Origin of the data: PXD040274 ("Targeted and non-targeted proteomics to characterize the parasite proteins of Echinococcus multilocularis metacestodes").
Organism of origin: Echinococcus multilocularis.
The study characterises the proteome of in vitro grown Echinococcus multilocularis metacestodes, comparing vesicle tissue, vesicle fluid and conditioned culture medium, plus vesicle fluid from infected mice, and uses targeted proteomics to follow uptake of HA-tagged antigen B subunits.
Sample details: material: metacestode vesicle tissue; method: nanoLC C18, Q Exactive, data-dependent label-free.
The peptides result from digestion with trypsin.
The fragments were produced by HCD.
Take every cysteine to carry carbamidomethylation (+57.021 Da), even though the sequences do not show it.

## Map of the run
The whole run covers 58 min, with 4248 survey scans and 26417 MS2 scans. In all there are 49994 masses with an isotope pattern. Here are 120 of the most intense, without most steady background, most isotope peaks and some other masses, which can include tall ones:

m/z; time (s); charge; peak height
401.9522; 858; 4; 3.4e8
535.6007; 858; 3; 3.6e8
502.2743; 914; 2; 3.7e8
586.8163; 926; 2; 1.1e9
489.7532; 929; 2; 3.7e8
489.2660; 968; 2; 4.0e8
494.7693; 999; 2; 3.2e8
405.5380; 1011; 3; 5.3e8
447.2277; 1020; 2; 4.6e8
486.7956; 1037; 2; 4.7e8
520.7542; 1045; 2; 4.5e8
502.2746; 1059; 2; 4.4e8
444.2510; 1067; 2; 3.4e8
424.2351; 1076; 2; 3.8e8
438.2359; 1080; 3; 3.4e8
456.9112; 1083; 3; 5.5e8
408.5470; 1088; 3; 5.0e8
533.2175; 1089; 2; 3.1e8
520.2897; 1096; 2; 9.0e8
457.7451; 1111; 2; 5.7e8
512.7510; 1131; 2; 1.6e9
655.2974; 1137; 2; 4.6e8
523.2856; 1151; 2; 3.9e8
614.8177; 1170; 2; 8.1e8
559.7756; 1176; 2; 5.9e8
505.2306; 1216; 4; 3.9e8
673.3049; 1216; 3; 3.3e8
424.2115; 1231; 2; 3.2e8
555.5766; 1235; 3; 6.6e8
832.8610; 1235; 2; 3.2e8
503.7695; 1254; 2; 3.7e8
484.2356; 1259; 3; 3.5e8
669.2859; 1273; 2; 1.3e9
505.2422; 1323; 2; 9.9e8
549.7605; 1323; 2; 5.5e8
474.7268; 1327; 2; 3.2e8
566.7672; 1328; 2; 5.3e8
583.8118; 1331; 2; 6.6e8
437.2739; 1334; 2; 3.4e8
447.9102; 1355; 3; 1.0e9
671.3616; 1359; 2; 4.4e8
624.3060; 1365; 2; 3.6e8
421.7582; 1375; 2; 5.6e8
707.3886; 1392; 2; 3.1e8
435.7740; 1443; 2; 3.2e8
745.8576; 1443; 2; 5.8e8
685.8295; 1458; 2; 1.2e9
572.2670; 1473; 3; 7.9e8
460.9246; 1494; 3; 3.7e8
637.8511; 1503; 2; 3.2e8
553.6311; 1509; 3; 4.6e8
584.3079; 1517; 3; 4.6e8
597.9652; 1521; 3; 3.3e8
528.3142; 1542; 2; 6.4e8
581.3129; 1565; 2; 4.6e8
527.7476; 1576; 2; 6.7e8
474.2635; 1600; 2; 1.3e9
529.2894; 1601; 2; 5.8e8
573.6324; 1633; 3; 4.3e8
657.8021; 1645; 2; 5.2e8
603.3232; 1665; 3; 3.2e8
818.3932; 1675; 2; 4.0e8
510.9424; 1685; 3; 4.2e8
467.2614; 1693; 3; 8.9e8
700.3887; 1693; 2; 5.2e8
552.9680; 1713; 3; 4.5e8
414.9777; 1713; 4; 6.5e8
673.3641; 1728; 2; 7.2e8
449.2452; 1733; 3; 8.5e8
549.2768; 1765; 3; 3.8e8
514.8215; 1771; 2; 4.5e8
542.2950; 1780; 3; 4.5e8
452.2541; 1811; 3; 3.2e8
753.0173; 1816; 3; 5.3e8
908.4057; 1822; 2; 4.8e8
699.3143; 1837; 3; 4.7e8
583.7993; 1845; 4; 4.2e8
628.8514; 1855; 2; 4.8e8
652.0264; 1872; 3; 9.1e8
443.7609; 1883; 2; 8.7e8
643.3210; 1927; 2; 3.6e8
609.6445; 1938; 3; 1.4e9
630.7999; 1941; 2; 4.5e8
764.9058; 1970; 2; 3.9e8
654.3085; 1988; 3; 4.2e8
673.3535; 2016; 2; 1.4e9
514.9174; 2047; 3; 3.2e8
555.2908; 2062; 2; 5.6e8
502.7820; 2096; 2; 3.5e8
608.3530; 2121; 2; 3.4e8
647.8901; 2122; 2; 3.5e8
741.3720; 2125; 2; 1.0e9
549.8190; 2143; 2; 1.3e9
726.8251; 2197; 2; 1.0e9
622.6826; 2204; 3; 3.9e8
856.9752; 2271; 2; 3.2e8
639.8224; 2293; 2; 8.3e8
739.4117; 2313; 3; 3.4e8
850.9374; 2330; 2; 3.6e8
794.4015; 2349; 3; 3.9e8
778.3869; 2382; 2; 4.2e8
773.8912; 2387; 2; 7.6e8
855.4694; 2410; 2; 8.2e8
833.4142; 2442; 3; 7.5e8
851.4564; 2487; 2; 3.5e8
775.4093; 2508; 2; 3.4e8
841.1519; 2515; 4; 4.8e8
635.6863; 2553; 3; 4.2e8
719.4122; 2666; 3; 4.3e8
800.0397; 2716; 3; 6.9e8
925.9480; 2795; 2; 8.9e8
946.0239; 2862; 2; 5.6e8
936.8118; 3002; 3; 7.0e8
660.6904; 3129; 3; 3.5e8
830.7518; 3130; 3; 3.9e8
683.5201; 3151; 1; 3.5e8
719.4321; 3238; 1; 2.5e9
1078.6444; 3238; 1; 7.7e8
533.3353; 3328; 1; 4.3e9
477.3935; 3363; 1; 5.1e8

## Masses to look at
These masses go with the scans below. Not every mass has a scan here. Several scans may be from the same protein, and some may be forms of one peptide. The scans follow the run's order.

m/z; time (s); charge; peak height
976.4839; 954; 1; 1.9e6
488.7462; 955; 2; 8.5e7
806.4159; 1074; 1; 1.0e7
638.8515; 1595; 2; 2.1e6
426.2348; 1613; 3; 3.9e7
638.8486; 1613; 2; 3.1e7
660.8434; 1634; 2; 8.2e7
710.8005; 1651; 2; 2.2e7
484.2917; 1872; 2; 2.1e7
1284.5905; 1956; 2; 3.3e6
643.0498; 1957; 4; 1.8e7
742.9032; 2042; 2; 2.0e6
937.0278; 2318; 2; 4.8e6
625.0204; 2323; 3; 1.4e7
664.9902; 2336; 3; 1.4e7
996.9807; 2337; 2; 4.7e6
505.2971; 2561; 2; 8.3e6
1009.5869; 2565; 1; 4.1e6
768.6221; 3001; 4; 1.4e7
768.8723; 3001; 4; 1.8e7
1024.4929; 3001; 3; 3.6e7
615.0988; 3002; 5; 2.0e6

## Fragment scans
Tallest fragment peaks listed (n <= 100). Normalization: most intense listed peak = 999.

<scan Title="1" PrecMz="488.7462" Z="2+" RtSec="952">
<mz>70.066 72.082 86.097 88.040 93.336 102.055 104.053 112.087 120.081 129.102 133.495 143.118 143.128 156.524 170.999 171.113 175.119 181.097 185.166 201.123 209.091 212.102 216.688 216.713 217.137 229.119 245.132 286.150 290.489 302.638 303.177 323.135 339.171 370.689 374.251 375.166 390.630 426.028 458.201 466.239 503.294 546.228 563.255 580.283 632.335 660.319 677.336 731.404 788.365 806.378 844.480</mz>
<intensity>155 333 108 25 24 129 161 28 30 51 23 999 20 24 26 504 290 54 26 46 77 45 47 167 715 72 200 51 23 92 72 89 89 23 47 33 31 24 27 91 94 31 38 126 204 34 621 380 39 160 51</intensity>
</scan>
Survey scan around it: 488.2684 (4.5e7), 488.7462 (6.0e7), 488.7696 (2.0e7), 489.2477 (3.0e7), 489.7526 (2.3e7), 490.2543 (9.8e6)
Suggested sequence: AVEPNYQR (99%)
Peak assignments:
175.119 → y1+
303.177 → y2+
466.239 → y3+
580.283 → y4+
677.336 → y5+
339.171 → y5++
806.378 → y6+
171.113 → b2+
286.150 → y2-NH3+
563.255 → y4-NH3+
788.365 → y6-H2O+
143.118 → a2+
201.123 → internal VE-CO
212.102 → internal PN
229.119 → internal VE
375.166 → internal PNY
70.066 → Imm-P
72.082 → Imm-V
102.055 → Imm-E
112.087 → Imm-R-NH3
Probable second peptide in the scan: MIVEEAKR (2+, m/z 488.27): b2+ 245.132, y3+ 374.251, y4+ 503.294, y5+ 632.335, y6+ 731.404

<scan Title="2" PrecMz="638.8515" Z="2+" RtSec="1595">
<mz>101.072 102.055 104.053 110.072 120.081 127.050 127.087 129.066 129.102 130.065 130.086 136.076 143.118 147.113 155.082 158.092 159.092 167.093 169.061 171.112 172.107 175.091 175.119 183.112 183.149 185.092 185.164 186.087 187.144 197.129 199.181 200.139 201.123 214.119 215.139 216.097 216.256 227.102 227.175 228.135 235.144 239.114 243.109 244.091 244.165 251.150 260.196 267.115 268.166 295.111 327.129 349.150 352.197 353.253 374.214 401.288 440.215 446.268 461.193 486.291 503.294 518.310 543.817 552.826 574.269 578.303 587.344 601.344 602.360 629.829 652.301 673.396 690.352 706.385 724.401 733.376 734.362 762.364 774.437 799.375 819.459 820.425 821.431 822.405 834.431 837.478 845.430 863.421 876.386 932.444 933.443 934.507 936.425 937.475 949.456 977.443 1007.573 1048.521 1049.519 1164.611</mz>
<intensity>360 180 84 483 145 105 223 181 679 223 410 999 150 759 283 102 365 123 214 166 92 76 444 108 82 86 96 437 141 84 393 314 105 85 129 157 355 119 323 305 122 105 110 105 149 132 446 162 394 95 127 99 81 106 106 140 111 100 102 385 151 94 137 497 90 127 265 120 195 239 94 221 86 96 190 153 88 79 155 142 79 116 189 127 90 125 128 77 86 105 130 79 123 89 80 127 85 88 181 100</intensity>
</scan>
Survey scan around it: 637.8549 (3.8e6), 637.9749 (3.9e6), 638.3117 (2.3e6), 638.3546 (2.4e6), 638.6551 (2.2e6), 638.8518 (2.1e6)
Suggested sequence: GDPGLLHTPELK (99%)
Peak assignments:
147.113 → y1+
260.196 → y2+
486.291 → y4+
587.344 → y5+
724.401 → y6+
837.478 → y7+
1007.573 → y9+
552.826 → y10++
327.129 → b4+
440.215 → b5+
690.352 → b7+
129.102 → y1-H2O+
130.086 → y1-NH3+
706.385 → y6-H2O+
819.459 → y7-H2O+
543.817 → y10-H2O++
601.344 → y11-H2O++
268.166 → internal PGL
352.197 → internal LHT
518.310 → internal PGLLH
102.055 → Imm-E
110.072 → Imm-H

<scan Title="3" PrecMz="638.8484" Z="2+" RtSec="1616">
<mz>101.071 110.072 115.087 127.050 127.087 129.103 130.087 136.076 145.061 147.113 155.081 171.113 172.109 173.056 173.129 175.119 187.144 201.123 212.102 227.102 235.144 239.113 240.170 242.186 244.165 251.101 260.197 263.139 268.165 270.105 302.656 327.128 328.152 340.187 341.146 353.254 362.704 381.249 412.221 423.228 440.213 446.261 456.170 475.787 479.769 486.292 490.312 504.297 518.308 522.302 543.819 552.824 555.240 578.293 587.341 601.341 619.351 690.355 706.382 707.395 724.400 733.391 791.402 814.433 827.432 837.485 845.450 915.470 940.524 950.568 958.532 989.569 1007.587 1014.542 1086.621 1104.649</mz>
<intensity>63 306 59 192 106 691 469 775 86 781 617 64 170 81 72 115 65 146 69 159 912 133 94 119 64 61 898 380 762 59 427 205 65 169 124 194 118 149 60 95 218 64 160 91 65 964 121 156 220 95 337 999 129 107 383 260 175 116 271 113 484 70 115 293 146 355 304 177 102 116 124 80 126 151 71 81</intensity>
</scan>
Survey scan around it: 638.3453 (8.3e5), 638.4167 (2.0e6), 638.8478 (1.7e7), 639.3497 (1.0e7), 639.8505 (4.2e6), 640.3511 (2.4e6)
Same precursor as scan 2 and at about the same time. The peaks in common include scan 2's y1+, y2+, y4+, y5+, y6+, y7+, y9+ and y10++.
Suggested sequence: GDPGLLHTPELK (99%)
Peak assignments:
147.113 → y1+
260.197 → y2+
486.292 → y4+
587.341 → y5+
724.400 → y6+
362.704 → y6++
837.485 → y7+
950.568 → y8+
475.787 → y8++
1007.587 → y9+
504.297 → y9++
1104.649 → y10+
552.824 → y10++
173.056 → b2+
270.105 → b3+
327.128 → b4+
440.213 → b5+
690.355 → b7+
791.402 → b8+
129.103 → y1-H2O+
130.087 → y1-NH3+
242.186 → y2-H2O+
706.382 → y6-H2O+
989.569 → y9-H2O+
1086.621 → y10-H2O+
543.819 → y10-H2O++
145.061 → a2+
412.221 → a5+
127.087 → internal PG-CO
155.081 → internal PG
171.113 → internal GL
227.102 → internal PE
239.113 → internal HT
268.165 → internal PGL
328.152 → internal TPE
340.187 → internal PEL
381.249 → internal PGLL
518.308 → internal PGLLH
110.072 → Imm-H

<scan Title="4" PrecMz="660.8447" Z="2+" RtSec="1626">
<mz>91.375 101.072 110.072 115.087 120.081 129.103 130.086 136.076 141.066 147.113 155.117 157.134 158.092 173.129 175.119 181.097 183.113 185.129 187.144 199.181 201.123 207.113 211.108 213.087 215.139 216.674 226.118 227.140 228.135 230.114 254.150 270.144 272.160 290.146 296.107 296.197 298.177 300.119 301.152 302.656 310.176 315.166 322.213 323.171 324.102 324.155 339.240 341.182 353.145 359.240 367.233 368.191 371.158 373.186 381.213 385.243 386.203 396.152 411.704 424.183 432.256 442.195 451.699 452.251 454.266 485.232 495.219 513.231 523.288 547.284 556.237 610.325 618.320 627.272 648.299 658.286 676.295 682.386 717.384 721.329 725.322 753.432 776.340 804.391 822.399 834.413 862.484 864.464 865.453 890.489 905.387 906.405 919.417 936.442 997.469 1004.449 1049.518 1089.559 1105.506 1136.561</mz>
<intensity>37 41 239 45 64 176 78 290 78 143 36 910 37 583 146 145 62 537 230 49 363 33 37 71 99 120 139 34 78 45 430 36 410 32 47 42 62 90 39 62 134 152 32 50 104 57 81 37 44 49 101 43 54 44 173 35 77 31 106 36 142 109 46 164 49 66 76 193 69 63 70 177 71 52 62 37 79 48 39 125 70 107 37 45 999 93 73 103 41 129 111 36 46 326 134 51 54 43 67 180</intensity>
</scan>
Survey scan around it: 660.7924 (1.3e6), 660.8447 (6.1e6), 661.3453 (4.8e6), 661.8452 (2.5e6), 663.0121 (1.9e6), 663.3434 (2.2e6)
Suggested sequence: AISLNPDSAAAYK (99%)
Peak assignments:
147.113 → y1+
310.176 → y2+
381.213 → y3+
452.251 → y4+
523.288 → y5+
610.325 → y6+
822.399 → y8+
411.704 → y8++
936.442 → y9+
1049.518 → y10+
1136.561 → y11+
185.129 → b2+
272.160 → b3+
385.243 → b4+
129.103 → y1-H2O+
130.086 → y1-NH3+
804.391 → y8-H2O+
919.417 → y9-NH3+
254.150 → b3-H2O+
367.233 → b4-H2O+
157.134 → a2+
173.129 → internal IS-CO
183.113 → internal IS-H2O
201.123 → internal IS
213.087 → internal PD
228.135 → internal LN
230.114 → internal SAA
300.119 → internal PDS
301.152 → internal SAAA
315.166 → internal SLN
371.158 → internal PDSA
442.195 → internal PDSAA
513.231 → internal PDSAAA
136.076 → Imm-Y

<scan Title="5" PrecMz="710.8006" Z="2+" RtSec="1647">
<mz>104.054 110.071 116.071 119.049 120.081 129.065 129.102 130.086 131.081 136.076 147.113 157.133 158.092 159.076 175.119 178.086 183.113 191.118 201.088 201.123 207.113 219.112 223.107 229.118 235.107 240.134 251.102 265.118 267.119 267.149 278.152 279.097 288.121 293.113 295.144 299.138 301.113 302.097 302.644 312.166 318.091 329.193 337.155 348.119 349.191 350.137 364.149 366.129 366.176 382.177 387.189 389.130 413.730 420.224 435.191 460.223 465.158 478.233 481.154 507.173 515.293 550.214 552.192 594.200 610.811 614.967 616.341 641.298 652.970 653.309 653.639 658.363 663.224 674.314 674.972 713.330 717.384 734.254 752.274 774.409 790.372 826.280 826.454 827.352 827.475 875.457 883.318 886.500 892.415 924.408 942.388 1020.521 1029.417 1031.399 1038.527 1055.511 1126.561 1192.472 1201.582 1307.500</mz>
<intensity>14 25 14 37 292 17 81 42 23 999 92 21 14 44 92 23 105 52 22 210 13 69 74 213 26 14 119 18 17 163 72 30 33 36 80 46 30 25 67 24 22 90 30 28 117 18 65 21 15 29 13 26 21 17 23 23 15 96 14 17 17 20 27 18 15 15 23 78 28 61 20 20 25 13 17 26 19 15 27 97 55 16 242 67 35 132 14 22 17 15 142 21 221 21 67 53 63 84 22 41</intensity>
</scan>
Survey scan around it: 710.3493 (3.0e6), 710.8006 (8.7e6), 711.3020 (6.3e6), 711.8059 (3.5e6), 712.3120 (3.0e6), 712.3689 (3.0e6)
Suggested sequence: LDYSDDAYEAMK (99%)
Peak assignments:
147.113 → y1+
278.152 → y2+
349.191 → y3+
478.233 → y4+
641.298 → y5+
827.352 → y7+
942.388 → y8+
1029.417 → y9+
1192.472 → y10+
1307.500 → y11+
229.118 → b2+
129.102 → y1-H2O+
130.086 → y1-NH3+
460.223 → y4-H2O+
201.123 → a2+
201.088 → internal EA
207.113 → internal AY-CO
223.107 → internal YS-CO
235.107 → internal AY
251.102 → internal YS
265.118 → internal YE-CO
279.097 → internal DY
293.113 → internal YE
302.097 → internal DDA
318.091 → internal SDD
348.119 → internal DYS-H2O
364.149 → internal AYE
366.129 → internal DYS
389.130 → internal SDDA
465.158 → internal DDAY
481.154 → internal DYSD
104.054 → Imm-M
136.076 → Imm-Y

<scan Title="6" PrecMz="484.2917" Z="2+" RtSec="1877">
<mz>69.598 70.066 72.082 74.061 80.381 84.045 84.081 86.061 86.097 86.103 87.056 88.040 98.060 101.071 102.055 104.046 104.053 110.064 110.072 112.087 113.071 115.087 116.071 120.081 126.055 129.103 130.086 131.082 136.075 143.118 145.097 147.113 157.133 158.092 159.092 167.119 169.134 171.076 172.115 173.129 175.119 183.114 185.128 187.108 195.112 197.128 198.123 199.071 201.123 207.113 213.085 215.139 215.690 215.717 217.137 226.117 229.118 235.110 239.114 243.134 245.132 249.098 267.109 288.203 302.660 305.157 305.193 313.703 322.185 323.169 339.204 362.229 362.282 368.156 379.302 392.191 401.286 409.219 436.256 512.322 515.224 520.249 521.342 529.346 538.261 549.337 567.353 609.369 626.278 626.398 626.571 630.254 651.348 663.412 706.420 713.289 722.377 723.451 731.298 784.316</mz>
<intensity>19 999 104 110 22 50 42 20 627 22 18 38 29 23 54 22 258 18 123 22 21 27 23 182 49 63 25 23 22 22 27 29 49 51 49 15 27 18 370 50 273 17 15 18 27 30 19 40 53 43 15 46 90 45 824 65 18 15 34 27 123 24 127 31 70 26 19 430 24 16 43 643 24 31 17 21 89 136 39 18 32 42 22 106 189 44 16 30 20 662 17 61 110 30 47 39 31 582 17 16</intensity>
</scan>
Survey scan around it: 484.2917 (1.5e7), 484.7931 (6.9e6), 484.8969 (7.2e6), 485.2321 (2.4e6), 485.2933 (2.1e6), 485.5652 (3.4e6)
Suggested sequence: MLPPQLLR (99%)
Peak assignments:
175.119 → y1+
288.203 → y2+
401.286 → y3+
529.346 → y4+
626.398 → y5+
313.703 → y5++
723.451 → y6+
362.229 → y6++
245.132 → b2+
158.092 → y1-NH3+
512.322 → y4-NH3+
609.369 → y5-NH3+
305.193 → y5-NH3++
706.420 → y6-NH3+
217.137 → a2+
167.119 → internal PP-CO
195.112 → internal PP
198.123 → internal PQ-CO
226.117 → internal PQ
323.169 → internal PPQ
339.204 → internal PQL
436.256 → internal LPPQ
549.337 → internal PPQLL
70.066 → Imm-P
84.045 → Imm-Q-NH3
86.097 → Imm-L/I
101.071 → Imm-Q
104.053 → Imm-M
112.087 → Imm-R-NH3

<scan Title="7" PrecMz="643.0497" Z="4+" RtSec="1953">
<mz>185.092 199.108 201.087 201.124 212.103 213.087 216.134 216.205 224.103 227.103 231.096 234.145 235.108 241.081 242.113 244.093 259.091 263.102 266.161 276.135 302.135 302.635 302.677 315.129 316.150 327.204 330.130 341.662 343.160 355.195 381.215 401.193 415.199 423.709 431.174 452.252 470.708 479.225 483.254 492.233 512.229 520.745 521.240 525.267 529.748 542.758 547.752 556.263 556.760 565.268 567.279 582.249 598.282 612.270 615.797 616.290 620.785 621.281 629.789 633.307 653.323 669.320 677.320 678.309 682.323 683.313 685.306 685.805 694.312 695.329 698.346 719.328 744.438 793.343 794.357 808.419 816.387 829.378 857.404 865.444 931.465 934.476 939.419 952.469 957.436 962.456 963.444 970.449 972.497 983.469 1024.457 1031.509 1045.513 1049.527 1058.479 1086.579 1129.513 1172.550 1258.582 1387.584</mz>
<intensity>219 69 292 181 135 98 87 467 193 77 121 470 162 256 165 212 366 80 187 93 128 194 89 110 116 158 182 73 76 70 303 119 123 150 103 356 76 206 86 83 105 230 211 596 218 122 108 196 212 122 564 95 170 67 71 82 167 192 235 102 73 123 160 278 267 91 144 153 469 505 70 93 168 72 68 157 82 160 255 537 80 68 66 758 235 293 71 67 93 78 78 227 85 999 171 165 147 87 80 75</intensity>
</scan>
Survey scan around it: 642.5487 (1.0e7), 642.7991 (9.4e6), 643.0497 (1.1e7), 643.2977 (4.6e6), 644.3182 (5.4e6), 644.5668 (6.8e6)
Suggested sequence: HKTEADFQTAEEMPSGLQDAFSK with an M+2 precursor (99%)
Peak assignments:
234.145 → y2+
381.215 → y3+
452.252 → y4+
695.329 → y6+
808.419 → y7+
865.444 → y8+
952.469 → y9+
1049.527 → y10+
525.267 → y10++
266.161 → b2+
567.279 → b5+
682.323 → b6+
341.662 → b6++
829.378 → b7+
415.199 → b7++
957.436 → b8+
479.225 → b8++
1058.479 → b9+
529.748 → b9++
1129.513 → b10+
565.268 → b10++
1258.582 → b11+
629.789 → b11++
694.312 → b12++
216.134 → y2-H2O+
677.320 → y6-H2O+
678.309 → y6-NH3+
934.476 → y9-H2O+
1031.509 → y10-H2O+
939.419 → b8-H2O+
470.708 → b8-NH3++
520.745 → b9-H2O++
521.240 → b9-NH3++
556.263 → b10-H2O++
556.760 → b10-NH3++
620.785 → b11-H2O++
621.281 → b11-NH3++
685.306 → b12-H2O++
685.805 → b12-NH3++
185.092 → internal PS
201.087 → internal EA
213.087 → internal TE-H2O
224.103 → internal PSG-H2O
231.096 → internal TE
235.108 → internal FS
241.081 → internal EE-H2O
242.113 → internal PSG
244.093 → internal QD
259.091 → internal EE
263.102 → internal DF
276.135 → internal FQ
302.135 → internal TEA
315.129 → internal QDA
330.130 → internal AEE
355.195 → internal PSGL
431.174 → internal TAEE
483.254 → internal PSGLQ
598.282 → internal PSGLQD

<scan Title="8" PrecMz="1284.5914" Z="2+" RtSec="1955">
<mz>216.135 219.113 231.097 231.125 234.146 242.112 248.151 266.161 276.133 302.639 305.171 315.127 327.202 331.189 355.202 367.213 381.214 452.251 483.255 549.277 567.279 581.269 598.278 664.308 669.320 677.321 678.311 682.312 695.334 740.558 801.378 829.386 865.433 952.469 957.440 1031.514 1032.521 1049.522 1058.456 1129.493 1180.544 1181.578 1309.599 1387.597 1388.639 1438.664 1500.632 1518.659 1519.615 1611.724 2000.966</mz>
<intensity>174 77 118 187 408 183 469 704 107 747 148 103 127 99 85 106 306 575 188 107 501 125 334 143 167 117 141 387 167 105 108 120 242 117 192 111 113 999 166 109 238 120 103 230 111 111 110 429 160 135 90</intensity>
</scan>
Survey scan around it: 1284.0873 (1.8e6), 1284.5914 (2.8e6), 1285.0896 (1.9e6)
Suggested sequence: HKTEADFQTAEEMPSGLQDAFSK with an M+1 precursor (99%)
Peak assignments:
234.146 → y2+
381.214 → y3+
452.251 → y4+
695.334 → y6+
865.433 → y8+
952.469 → y9+
1049.522 → y10+
1180.544 → y11+
1309.599 → y12+
1438.664 → y13+
266.161 → b2+
367.213 → b3+
567.279 → b5+
682.312 → b6+
829.386 → b7+
957.440 → b8+
1387.597 → b12+
1518.659 → b13+
1058.456 → b19++
216.135 → y2-H2O+
677.321 → y6-H2O+
678.311 → y6-NH3+
1031.514 → y10-H2O+
248.151 → b2-H2O+
549.277 → b5-H2O+
664.308 → b6-H2O+
1500.632 → b13-H2O+
219.113 → internal AF
231.097 → internal TE
242.112 → internal PSG
276.133 → internal FQ
315.127 → internal QDA
483.255 → internal PSGLQ
598.278 → internal PSGLQD
1032.521 → y10-H2O+ iso1

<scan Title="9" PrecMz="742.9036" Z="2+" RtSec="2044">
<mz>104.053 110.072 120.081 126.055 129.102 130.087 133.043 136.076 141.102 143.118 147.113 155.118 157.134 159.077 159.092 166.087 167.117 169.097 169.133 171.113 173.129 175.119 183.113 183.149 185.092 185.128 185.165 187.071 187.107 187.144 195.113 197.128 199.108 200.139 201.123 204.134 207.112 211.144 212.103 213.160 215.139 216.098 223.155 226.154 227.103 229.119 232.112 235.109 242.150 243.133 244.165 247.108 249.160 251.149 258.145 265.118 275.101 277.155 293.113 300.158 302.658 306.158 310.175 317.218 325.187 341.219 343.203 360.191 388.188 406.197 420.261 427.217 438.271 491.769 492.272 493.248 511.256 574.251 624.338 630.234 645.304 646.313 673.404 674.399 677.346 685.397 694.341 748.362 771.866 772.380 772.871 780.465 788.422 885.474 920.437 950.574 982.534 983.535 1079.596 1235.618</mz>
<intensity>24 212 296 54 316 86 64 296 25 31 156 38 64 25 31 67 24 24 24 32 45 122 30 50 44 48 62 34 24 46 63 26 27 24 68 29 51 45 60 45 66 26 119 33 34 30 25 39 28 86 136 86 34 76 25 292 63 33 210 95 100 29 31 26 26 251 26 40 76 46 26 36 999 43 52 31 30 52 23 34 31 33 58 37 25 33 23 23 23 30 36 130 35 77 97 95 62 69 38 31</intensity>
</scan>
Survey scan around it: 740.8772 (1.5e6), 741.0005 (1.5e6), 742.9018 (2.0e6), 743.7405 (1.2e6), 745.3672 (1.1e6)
Suggested sequence: EYLEGLGATIPPPK (99%)
Peak assignments:
147.113 → y1+
244.165 → y2+
341.219 → y3+
438.271 → y4+
780.465 → y8+
950.574 → y10+
293.113 → b2+
406.197 → b3+
129.102 → y1-H2O+
130.087 → y1-NH3+
226.154 → y2-H2O+
420.261 → y4-H2O+
275.101 → b2-H2O+
388.188 → b3-H2O+
574.251 → b5-H2O+
265.118 → a2+
242.150 → internal LGA
300.158 → internal LEG
136.076 → Imm-Y

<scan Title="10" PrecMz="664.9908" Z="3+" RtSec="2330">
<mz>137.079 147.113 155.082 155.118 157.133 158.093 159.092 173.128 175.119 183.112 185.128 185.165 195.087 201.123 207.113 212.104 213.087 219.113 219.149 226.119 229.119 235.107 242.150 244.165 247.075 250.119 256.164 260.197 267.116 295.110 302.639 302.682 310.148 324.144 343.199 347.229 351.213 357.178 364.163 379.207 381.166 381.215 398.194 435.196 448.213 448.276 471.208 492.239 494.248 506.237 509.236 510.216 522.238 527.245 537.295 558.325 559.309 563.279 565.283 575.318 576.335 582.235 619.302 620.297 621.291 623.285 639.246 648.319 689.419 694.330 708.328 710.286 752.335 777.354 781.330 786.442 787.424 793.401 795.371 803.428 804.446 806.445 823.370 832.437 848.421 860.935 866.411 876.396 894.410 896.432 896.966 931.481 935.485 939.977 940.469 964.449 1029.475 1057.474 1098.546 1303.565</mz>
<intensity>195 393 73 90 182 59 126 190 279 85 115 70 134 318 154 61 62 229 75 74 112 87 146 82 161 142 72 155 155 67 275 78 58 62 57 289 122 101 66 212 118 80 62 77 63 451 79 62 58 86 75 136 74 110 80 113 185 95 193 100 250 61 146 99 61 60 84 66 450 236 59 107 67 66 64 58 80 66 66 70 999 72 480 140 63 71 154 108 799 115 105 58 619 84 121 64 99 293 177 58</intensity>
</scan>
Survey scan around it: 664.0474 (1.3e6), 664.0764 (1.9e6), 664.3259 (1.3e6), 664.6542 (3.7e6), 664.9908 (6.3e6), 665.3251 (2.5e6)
Suggested sequence: ALGHWEEAYMDLQTSLK with an M+1 precursor (99%)
Peak assignments:
147.113 → y1+
260.197 → y2+
347.229 → y3+
448.276 → y4+
576.335 → y5+
689.419 → y6+
804.446 → y7+
935.485 → y8+
1098.546 → y9+
185.128 → b2+
242.150 → b3+
379.207 → b4+
565.283 → b5+
694.330 → b6+
823.370 → b7+
894.410 → b8+
1057.474 → b9+
558.325 → y5-H2O+
559.309 → y5-NH3+
786.442 → y7-H2O+
787.424 → y7-NH3+
876.396 → b8-H2O+
157.133 → a2+
351.213 → a4+
537.295 → a5+
866.411 → a8+
1029.475 → a9+
173.128 → internal SL-CO
183.112 → internal SL-H2O
195.087 → internal GH
201.123 → internal SL
207.113 → internal AY-CO
229.119 → internal DL
235.107 → internal AY
247.075 → internal MD
267.116 → internal YM-CO
295.110 → internal YM
324.144 → internal HW
343.199 → internal LQT
357.178 → internal DLQ
381.166 → internal GHW
494.248 → internal LGHW
159.092 → Imm-W

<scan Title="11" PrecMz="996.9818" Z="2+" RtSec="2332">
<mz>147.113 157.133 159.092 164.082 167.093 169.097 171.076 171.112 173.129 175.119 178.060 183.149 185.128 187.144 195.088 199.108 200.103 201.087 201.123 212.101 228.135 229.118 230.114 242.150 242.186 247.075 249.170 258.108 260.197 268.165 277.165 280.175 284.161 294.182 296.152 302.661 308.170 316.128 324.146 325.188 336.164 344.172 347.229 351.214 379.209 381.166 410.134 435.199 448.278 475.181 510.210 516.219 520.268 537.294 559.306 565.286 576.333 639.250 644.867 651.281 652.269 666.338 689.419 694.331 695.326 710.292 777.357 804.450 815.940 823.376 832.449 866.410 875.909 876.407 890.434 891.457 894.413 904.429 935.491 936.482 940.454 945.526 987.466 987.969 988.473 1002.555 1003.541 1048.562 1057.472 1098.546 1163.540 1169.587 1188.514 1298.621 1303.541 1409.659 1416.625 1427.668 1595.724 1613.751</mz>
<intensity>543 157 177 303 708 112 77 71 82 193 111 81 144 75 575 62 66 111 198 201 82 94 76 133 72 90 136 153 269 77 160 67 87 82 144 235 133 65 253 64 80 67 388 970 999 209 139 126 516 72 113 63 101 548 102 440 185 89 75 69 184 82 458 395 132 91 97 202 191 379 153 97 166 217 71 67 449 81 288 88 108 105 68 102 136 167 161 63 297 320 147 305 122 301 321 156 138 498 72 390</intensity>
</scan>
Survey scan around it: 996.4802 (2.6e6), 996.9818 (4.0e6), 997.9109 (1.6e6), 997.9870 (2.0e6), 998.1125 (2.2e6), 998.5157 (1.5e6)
Suggested sequence: ALGHWEEAYMDLQTSLK with an M+1 precursor (99%)
Peak assignments:
147.113 → y1+
260.197 → y2+
347.229 → y3+
448.278 → y4+
576.333 → y5+
689.419 → y6+
804.450 → y7+
935.491 → y8+
1098.546 → y9+
1169.587 → y10+
1298.621 → y11+
1427.668 → y12+
1613.751 → y13+
875.909 → y14++
904.429 → y15++
185.128 → b2+
242.150 → b3+
379.209 → b4+
565.286 → b5+
694.331 → b6+
823.376 → b7+
894.413 → b8+
1057.472 → b9+
1188.514 → b10+
1303.541 → b11+
652.269 → b11++
1416.625 → b12+
242.186 → y2-H2O+
559.306 → y5-NH3+
1409.659 → y12-H2O+
1595.724 → y13-H2O+
876.407 → b8-H2O+
157.133 → a2+
351.214 → a4+
537.294 → a5+
666.338 → a6+
866.410 → a8+
987.466 → precursor-H2O++
987.969 → precursor-NH3++
167.093 → internal GH-CO
171.112 → internal LG
173.129 → internal SL-CO
195.088 → internal GH
201.087 → internal EA
201.123 → internal SL
212.101 → internal QT-H2O
229.118 → internal DL
230.114 → internal QT
247.075 → internal MD
296.152 → internal HW-CO
308.170 → internal LGH
316.128 → internal WE
324.146 → internal HW
381.166 → internal GHW
510.210 → internal GHWE
159.092 → Imm-W
988.473 → precursor-NH3++ iso1

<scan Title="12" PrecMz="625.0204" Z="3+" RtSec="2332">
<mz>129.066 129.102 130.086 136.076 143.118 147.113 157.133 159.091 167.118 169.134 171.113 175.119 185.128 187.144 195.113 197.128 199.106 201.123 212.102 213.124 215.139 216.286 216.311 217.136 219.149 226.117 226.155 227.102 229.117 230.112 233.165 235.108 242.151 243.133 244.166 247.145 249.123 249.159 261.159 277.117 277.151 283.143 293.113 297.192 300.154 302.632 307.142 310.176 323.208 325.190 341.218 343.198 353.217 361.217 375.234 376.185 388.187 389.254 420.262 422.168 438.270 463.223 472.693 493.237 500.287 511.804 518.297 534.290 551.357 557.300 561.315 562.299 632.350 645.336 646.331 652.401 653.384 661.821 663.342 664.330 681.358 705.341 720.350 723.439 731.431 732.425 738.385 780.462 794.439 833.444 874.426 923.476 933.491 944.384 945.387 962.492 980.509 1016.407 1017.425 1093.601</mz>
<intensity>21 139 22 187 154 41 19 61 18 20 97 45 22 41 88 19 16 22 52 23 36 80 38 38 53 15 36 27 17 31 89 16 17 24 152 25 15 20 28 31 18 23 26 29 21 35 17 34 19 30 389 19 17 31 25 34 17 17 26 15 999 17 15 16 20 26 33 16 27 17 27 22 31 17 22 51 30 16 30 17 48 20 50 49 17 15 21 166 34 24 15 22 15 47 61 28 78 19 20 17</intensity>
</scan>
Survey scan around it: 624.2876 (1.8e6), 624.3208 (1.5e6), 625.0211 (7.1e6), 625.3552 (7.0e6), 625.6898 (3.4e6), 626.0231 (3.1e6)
Compared with scan 9, the neutral mass is about 388.25 Da heavier. Shared peaks include that scan's y1+, y2+, y3+, y4+ and y8+. Shifted by that mass: scan 9's b2+ to 681.358 (b5+ here), b3+ to 794.439 (b6+ here).
Suggested sequence: FLKEYLEGLGATIPPPK (99%)
Peak assignments:
147.113 → y1+
244.166 → y2+
341.218 → y3+
171.113 → y3++
438.270 → y4+
551.357 → y5+
652.401 → y6+
723.439 → y7+
780.462 → y8+
261.159 → b2+
389.254 → b3+
518.297 → b4+
681.358 → b5+
794.439 → b6+
980.509 → b8+
1093.601 → b9+
129.102 → y1-H2O+
130.086 → y1-NH3+
226.155 → y2-H2O+
323.208 → y3-H2O+
420.262 → y4-H2O+
353.217 → y7-H2O++
500.287 → b4-H2O+
663.342 → b5-H2O+
664.330 → b5-NH3+
962.492 → b8-H2O+
233.165 → a2+
129.066 → internal GA
167.118 → internal PP-CO
187.144 → internal TI-CO
195.113 → internal PP
197.128 → internal TI-H2O
212.102 → internal GAT-H2O
215.139 → internal TI
230.112 → internal GAT
242.151 → internal LGA
243.133 → internal LE
293.113 → internal EY
300.154 → internal LEG
343.198 → internal LGAT
534.290 → internal LKEY
136.076 → Imm-Y

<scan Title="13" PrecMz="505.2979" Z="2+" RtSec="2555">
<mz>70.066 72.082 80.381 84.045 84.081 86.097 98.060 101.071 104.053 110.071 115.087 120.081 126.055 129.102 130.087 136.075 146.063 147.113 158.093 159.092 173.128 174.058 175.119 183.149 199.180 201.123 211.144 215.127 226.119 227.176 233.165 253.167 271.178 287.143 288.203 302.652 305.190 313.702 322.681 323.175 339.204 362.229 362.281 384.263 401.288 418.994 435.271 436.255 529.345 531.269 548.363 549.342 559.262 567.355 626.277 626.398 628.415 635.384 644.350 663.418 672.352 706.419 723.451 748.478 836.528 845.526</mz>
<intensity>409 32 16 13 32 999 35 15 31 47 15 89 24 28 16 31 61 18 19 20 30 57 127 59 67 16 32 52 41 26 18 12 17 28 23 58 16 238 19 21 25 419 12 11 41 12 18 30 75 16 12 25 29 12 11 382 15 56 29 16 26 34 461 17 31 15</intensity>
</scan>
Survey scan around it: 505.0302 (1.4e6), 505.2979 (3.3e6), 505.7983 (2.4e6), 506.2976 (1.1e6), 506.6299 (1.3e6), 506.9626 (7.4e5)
Against scan 6, the neutral mass is about 42.01 Da heavier. Recurring here: scan 6's y1+, y2+, y3+, y4+, y5+, y5++, y6+ and y6++. Shifted by that mass: scan 6's b2+ to 287.143.
Suggested sequence: [Acetyl]-MLPPQLLR (99%)
Peak assignments:
175.119 → y1+
288.203 → y2+
401.288 → y3+
529.345 → y4+
626.398 → y5+
313.702 → y5++
723.451 → y6+
362.229 → y6++
836.528 → y7+
174.058 → b1+
287.143 → b2+
158.093 → y1-NH3+
271.178 → y2-NH3+
384.263 → y3-NH3+
305.190 → y5-NH3++
706.419 → y6-NH3+
146.063 → a1+
183.149 → internal LP-CO
199.180 → internal LL-CO
211.144 → internal LP
226.119 → internal PQ
227.176 → internal LL
339.204 → internal PQL
436.255 → internal LPPQ
549.342 → internal PPQLL
70.066 → Imm-P
84.045 → Imm-Q-NH3
86.097 → Imm-L/I
101.071 → Imm-Q
104.053 → Imm-M

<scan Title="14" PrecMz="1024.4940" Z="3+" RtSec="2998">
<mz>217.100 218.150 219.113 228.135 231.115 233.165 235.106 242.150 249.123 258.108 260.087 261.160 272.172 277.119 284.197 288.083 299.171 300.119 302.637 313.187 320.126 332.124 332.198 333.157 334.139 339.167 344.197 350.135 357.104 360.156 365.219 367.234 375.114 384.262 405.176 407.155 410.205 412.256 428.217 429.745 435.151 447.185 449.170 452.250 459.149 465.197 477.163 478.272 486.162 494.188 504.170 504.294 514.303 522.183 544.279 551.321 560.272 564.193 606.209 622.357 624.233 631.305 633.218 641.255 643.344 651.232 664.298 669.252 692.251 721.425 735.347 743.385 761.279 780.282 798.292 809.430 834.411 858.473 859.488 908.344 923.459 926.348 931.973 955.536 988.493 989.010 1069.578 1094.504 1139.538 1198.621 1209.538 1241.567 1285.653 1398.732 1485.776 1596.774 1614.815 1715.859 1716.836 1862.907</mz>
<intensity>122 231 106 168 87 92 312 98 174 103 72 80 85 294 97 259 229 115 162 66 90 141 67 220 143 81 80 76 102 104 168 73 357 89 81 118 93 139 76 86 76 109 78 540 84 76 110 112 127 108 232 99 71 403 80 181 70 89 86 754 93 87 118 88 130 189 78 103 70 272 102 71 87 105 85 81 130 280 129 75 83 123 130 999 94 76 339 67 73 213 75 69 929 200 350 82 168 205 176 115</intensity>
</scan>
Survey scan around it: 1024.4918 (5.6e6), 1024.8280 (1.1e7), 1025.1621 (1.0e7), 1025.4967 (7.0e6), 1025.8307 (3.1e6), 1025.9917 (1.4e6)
Suggested sequence: FSDGDFEGAVALFTESISENPHVAVSFAK (99%)
Peak assignments:
218.150 → y2+
365.219 → y3+
452.250 → y4+
551.321 → y5+
622.357 → y6+
721.425 → y7+
429.745 → y8++
955.536 → y9+
478.272 → y9++
1069.578 → y10+
1198.621 → y11+
1285.653 → y12+
1398.732 → y13+
1485.776 → y14+
743.385 → y14++
1614.815 → y15+
1715.859 → y16+
931.973 → y17++
235.106 → b2+
350.135 → b3+
407.155 → b4+
522.183 → b5+
669.252 → b6+
798.292 → b7+
926.348 → b9+
1209.538 → b12+
923.459 → y17-NH3++
217.100 → b2-H2O+
332.124 → b3-H2O+
504.170 → b5-H2O+
780.282 → b7-H2O+
908.344 → b9-H2O+
494.188 → a5+
641.255 → a6+
219.113 → internal FA
228.135 → internal GAV
231.115 → internal FT-H2O
233.165 → internal LF-CO
242.150 → internal AVA
249.123 → internal FT
258.108 → internal EGA
260.087 → internal SDG
261.160 → internal LF
277.119 → internal FE
284.197 → internal VAL
288.083 → internal DGD
299.171 → internal GAVA
320.126 → internal GDF
332.198 → internal ALF
334.139 → internal FEG
375.114 → internal SDGD
405.176 → internal FEGA
435.151 → internal DGDF
449.170 → internal GDFE
465.197 → internal FTES
504.294 → internal PHVAV

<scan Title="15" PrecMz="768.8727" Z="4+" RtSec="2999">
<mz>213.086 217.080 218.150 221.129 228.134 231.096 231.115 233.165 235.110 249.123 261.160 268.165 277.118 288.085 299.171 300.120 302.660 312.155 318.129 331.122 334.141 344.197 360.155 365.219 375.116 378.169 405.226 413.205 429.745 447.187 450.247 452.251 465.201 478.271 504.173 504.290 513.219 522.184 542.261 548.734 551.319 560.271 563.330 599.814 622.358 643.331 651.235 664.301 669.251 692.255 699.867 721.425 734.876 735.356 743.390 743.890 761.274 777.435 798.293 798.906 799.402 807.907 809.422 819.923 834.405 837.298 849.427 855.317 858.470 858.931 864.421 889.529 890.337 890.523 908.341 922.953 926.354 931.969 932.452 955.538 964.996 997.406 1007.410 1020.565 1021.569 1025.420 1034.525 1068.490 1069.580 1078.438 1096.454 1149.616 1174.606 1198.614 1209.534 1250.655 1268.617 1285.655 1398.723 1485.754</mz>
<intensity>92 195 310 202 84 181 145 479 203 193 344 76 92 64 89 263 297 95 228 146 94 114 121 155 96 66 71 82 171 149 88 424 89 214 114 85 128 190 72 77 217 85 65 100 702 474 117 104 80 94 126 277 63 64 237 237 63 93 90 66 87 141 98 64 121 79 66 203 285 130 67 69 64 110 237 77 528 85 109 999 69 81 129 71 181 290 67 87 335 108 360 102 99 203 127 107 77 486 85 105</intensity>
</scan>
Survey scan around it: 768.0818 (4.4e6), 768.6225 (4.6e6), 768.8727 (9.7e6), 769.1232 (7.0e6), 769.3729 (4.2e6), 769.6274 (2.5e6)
Suggested sequence: FSDGDFEGAVALFTESISENPHVAVSFAK with an M+1 precursor (99%)
Peak assignments:
218.150 → y2+
365.219 → y3+
452.251 → y4+
551.319 → y5+
622.358 → y6+
721.425 → y7+
429.745 → y8++
955.538 → y9+
478.271 → y9++
1069.580 → y10+
1198.614 → y11+
599.814 → y11++
1285.655 → y12+
643.331 → y12++
699.867 → y13++
743.390 → y14++
807.907 → y15++
931.969 → y17++
235.110 → b2+
522.184 → b5+
669.251 → b6+
798.293 → b7+
855.317 → b8+
926.354 → b9+
1025.420 → b10+
1096.454 → b11+
1209.534 → b12+
1268.617 → y12-NH3+
734.876 → y14-NH3++
798.906 → y15-H2O++
799.402 → y15-NH3++
849.427 → y16-H2O++
504.173 → b5-H2O+
651.235 → b6-H2O+
837.298 → b8-H2O+
908.341 → b9-H2O+
1007.410 → b10-H2O+
1078.438 → b11-H2O+
213.086 → internal TE-H2O
217.080 → internal ES
221.129 → internal FT-CO
228.134 → internal GAV
231.096 → internal TE
231.115 → internal FT-H2O
233.165 → internal LF-CO
249.123 → internal FT
261.160 → internal LF
277.118 → internal FE
288.085 → internal DGD
299.171 → internal GAVA
300.120 → internal TES-H2O
318.129 → internal TES
331.122 → internal SEN
334.141 → internal FEG
360.155 → internal FTE-H2O
375.116 → internal SDGD
378.169 → internal FTE
405.226 → internal PHVA
465.201 → internal FTES
504.290 → internal PHVAV
743.890 → y14++ iso1

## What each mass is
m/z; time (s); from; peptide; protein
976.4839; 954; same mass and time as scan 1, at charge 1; AVEPNYQR; Mitochondrial import receptor subunit tom34 (A0A068Y8X6)
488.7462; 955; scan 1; AVEPNYQR; Mitochondrial import receptor subunit tom34 (A0A068Y8X6)
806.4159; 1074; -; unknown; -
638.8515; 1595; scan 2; GDPGLLHTPELK; Mitochondrial import receptor subunit tom34 (A0A068Y8X6)
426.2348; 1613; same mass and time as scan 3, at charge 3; GDPGLLHTPELK; Mitochondrial import receptor subunit tom34 (A0A068Y8X6)
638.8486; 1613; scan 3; GDPGLLHTPELK; Mitochondrial import receptor subunit tom34 (A0A068Y8X6)
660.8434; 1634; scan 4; AISLNPDSAAAYK; Mitochondrial import receptor subunit tom34 (A0A068Y8X6)
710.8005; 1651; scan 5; LDYSDDAYEAMK; Mitochondrial import receptor subunit tom34 (A0A068Y8X6)
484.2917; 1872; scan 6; MLPPQLLR; Mitochondrial import receptor subunit tom34 (A0A068Y8X6)
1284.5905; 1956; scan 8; HKTEADFQTAEEMPSGLQDAFSK with an M+1 precursor; Mitochondrial import receptor subunit tom34 (A0A068Y8X6)
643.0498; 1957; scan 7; HKTEADFQTAEEMPSGLQDAFSK with an M+2 precursor; Mitochondrial import receptor subunit tom34 (A0A068Y8X6)
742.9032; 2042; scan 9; EYLEGLGATIPPPK; Mitochondrial import receptor subunit tom34 (A0A068Y8X6)
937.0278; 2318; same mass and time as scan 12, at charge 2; FLKEYLEGLGATIPPPK; Mitochondrial import receptor subunit tom34 (A0A068Y8X6)
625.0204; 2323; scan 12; FLKEYLEGLGATIPPPK; Mitochondrial import receptor subunit tom34 (A0A068Y8X6)
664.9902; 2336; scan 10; ALGHWEEAYMDLQTSLK with an M+1 precursor; Mitochondrial import receptor subunit tom34 (A0A068Y8X6)
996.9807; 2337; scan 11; ALGHWEEAYMDLQTSLK with an M+1 precursor; Mitochondrial import receptor subunit tom34 (A0A068Y8X6)
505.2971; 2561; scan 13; [Acetyl]-MLPPQLLR; Mitochondrial import receptor subunit tom34 (A0A068Y8X6)
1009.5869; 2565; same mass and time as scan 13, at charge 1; [Acetyl]-MLPPQLLR; Mitochondrial import receptor subunit tom34 (A0A068Y8X6)
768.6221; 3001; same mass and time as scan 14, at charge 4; FSDGDFEGAVALFTESISENPHVAVSFAK; Mitochondrial import receptor subunit tom34 (A0A068Y8X6)
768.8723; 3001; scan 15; FSDGDFEGAVALFTESISENPHVAVSFAK with an M+1 precursor; Mitochondrial import receptor subunit tom34 (A0A068Y8X6)
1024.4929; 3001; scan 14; FSDGDFEGAVALFTESISENPHVAVSFAK; Mitochondrial import receptor subunit tom34 (A0A068Y8X6)
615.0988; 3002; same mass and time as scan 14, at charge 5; FSDGDFEGAVALFTESISENPHVAVSFAK; Mitochondrial import receptor subunit tom34 (A0A068Y8X6)

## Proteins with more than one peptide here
- Scans 1, 2, 3, 4, 5, 6, 7, 8, 9, 10, 11, 12, 13, 14 and 15: 10 peptides of Mitochondrial import receptor subunit tom34 (EmuJ_000887500, A0A068Y8X6). These scans cover residues 1-8, 19-47, 121-149, 170-182, 190-226 and 263-285 of its 398 residues.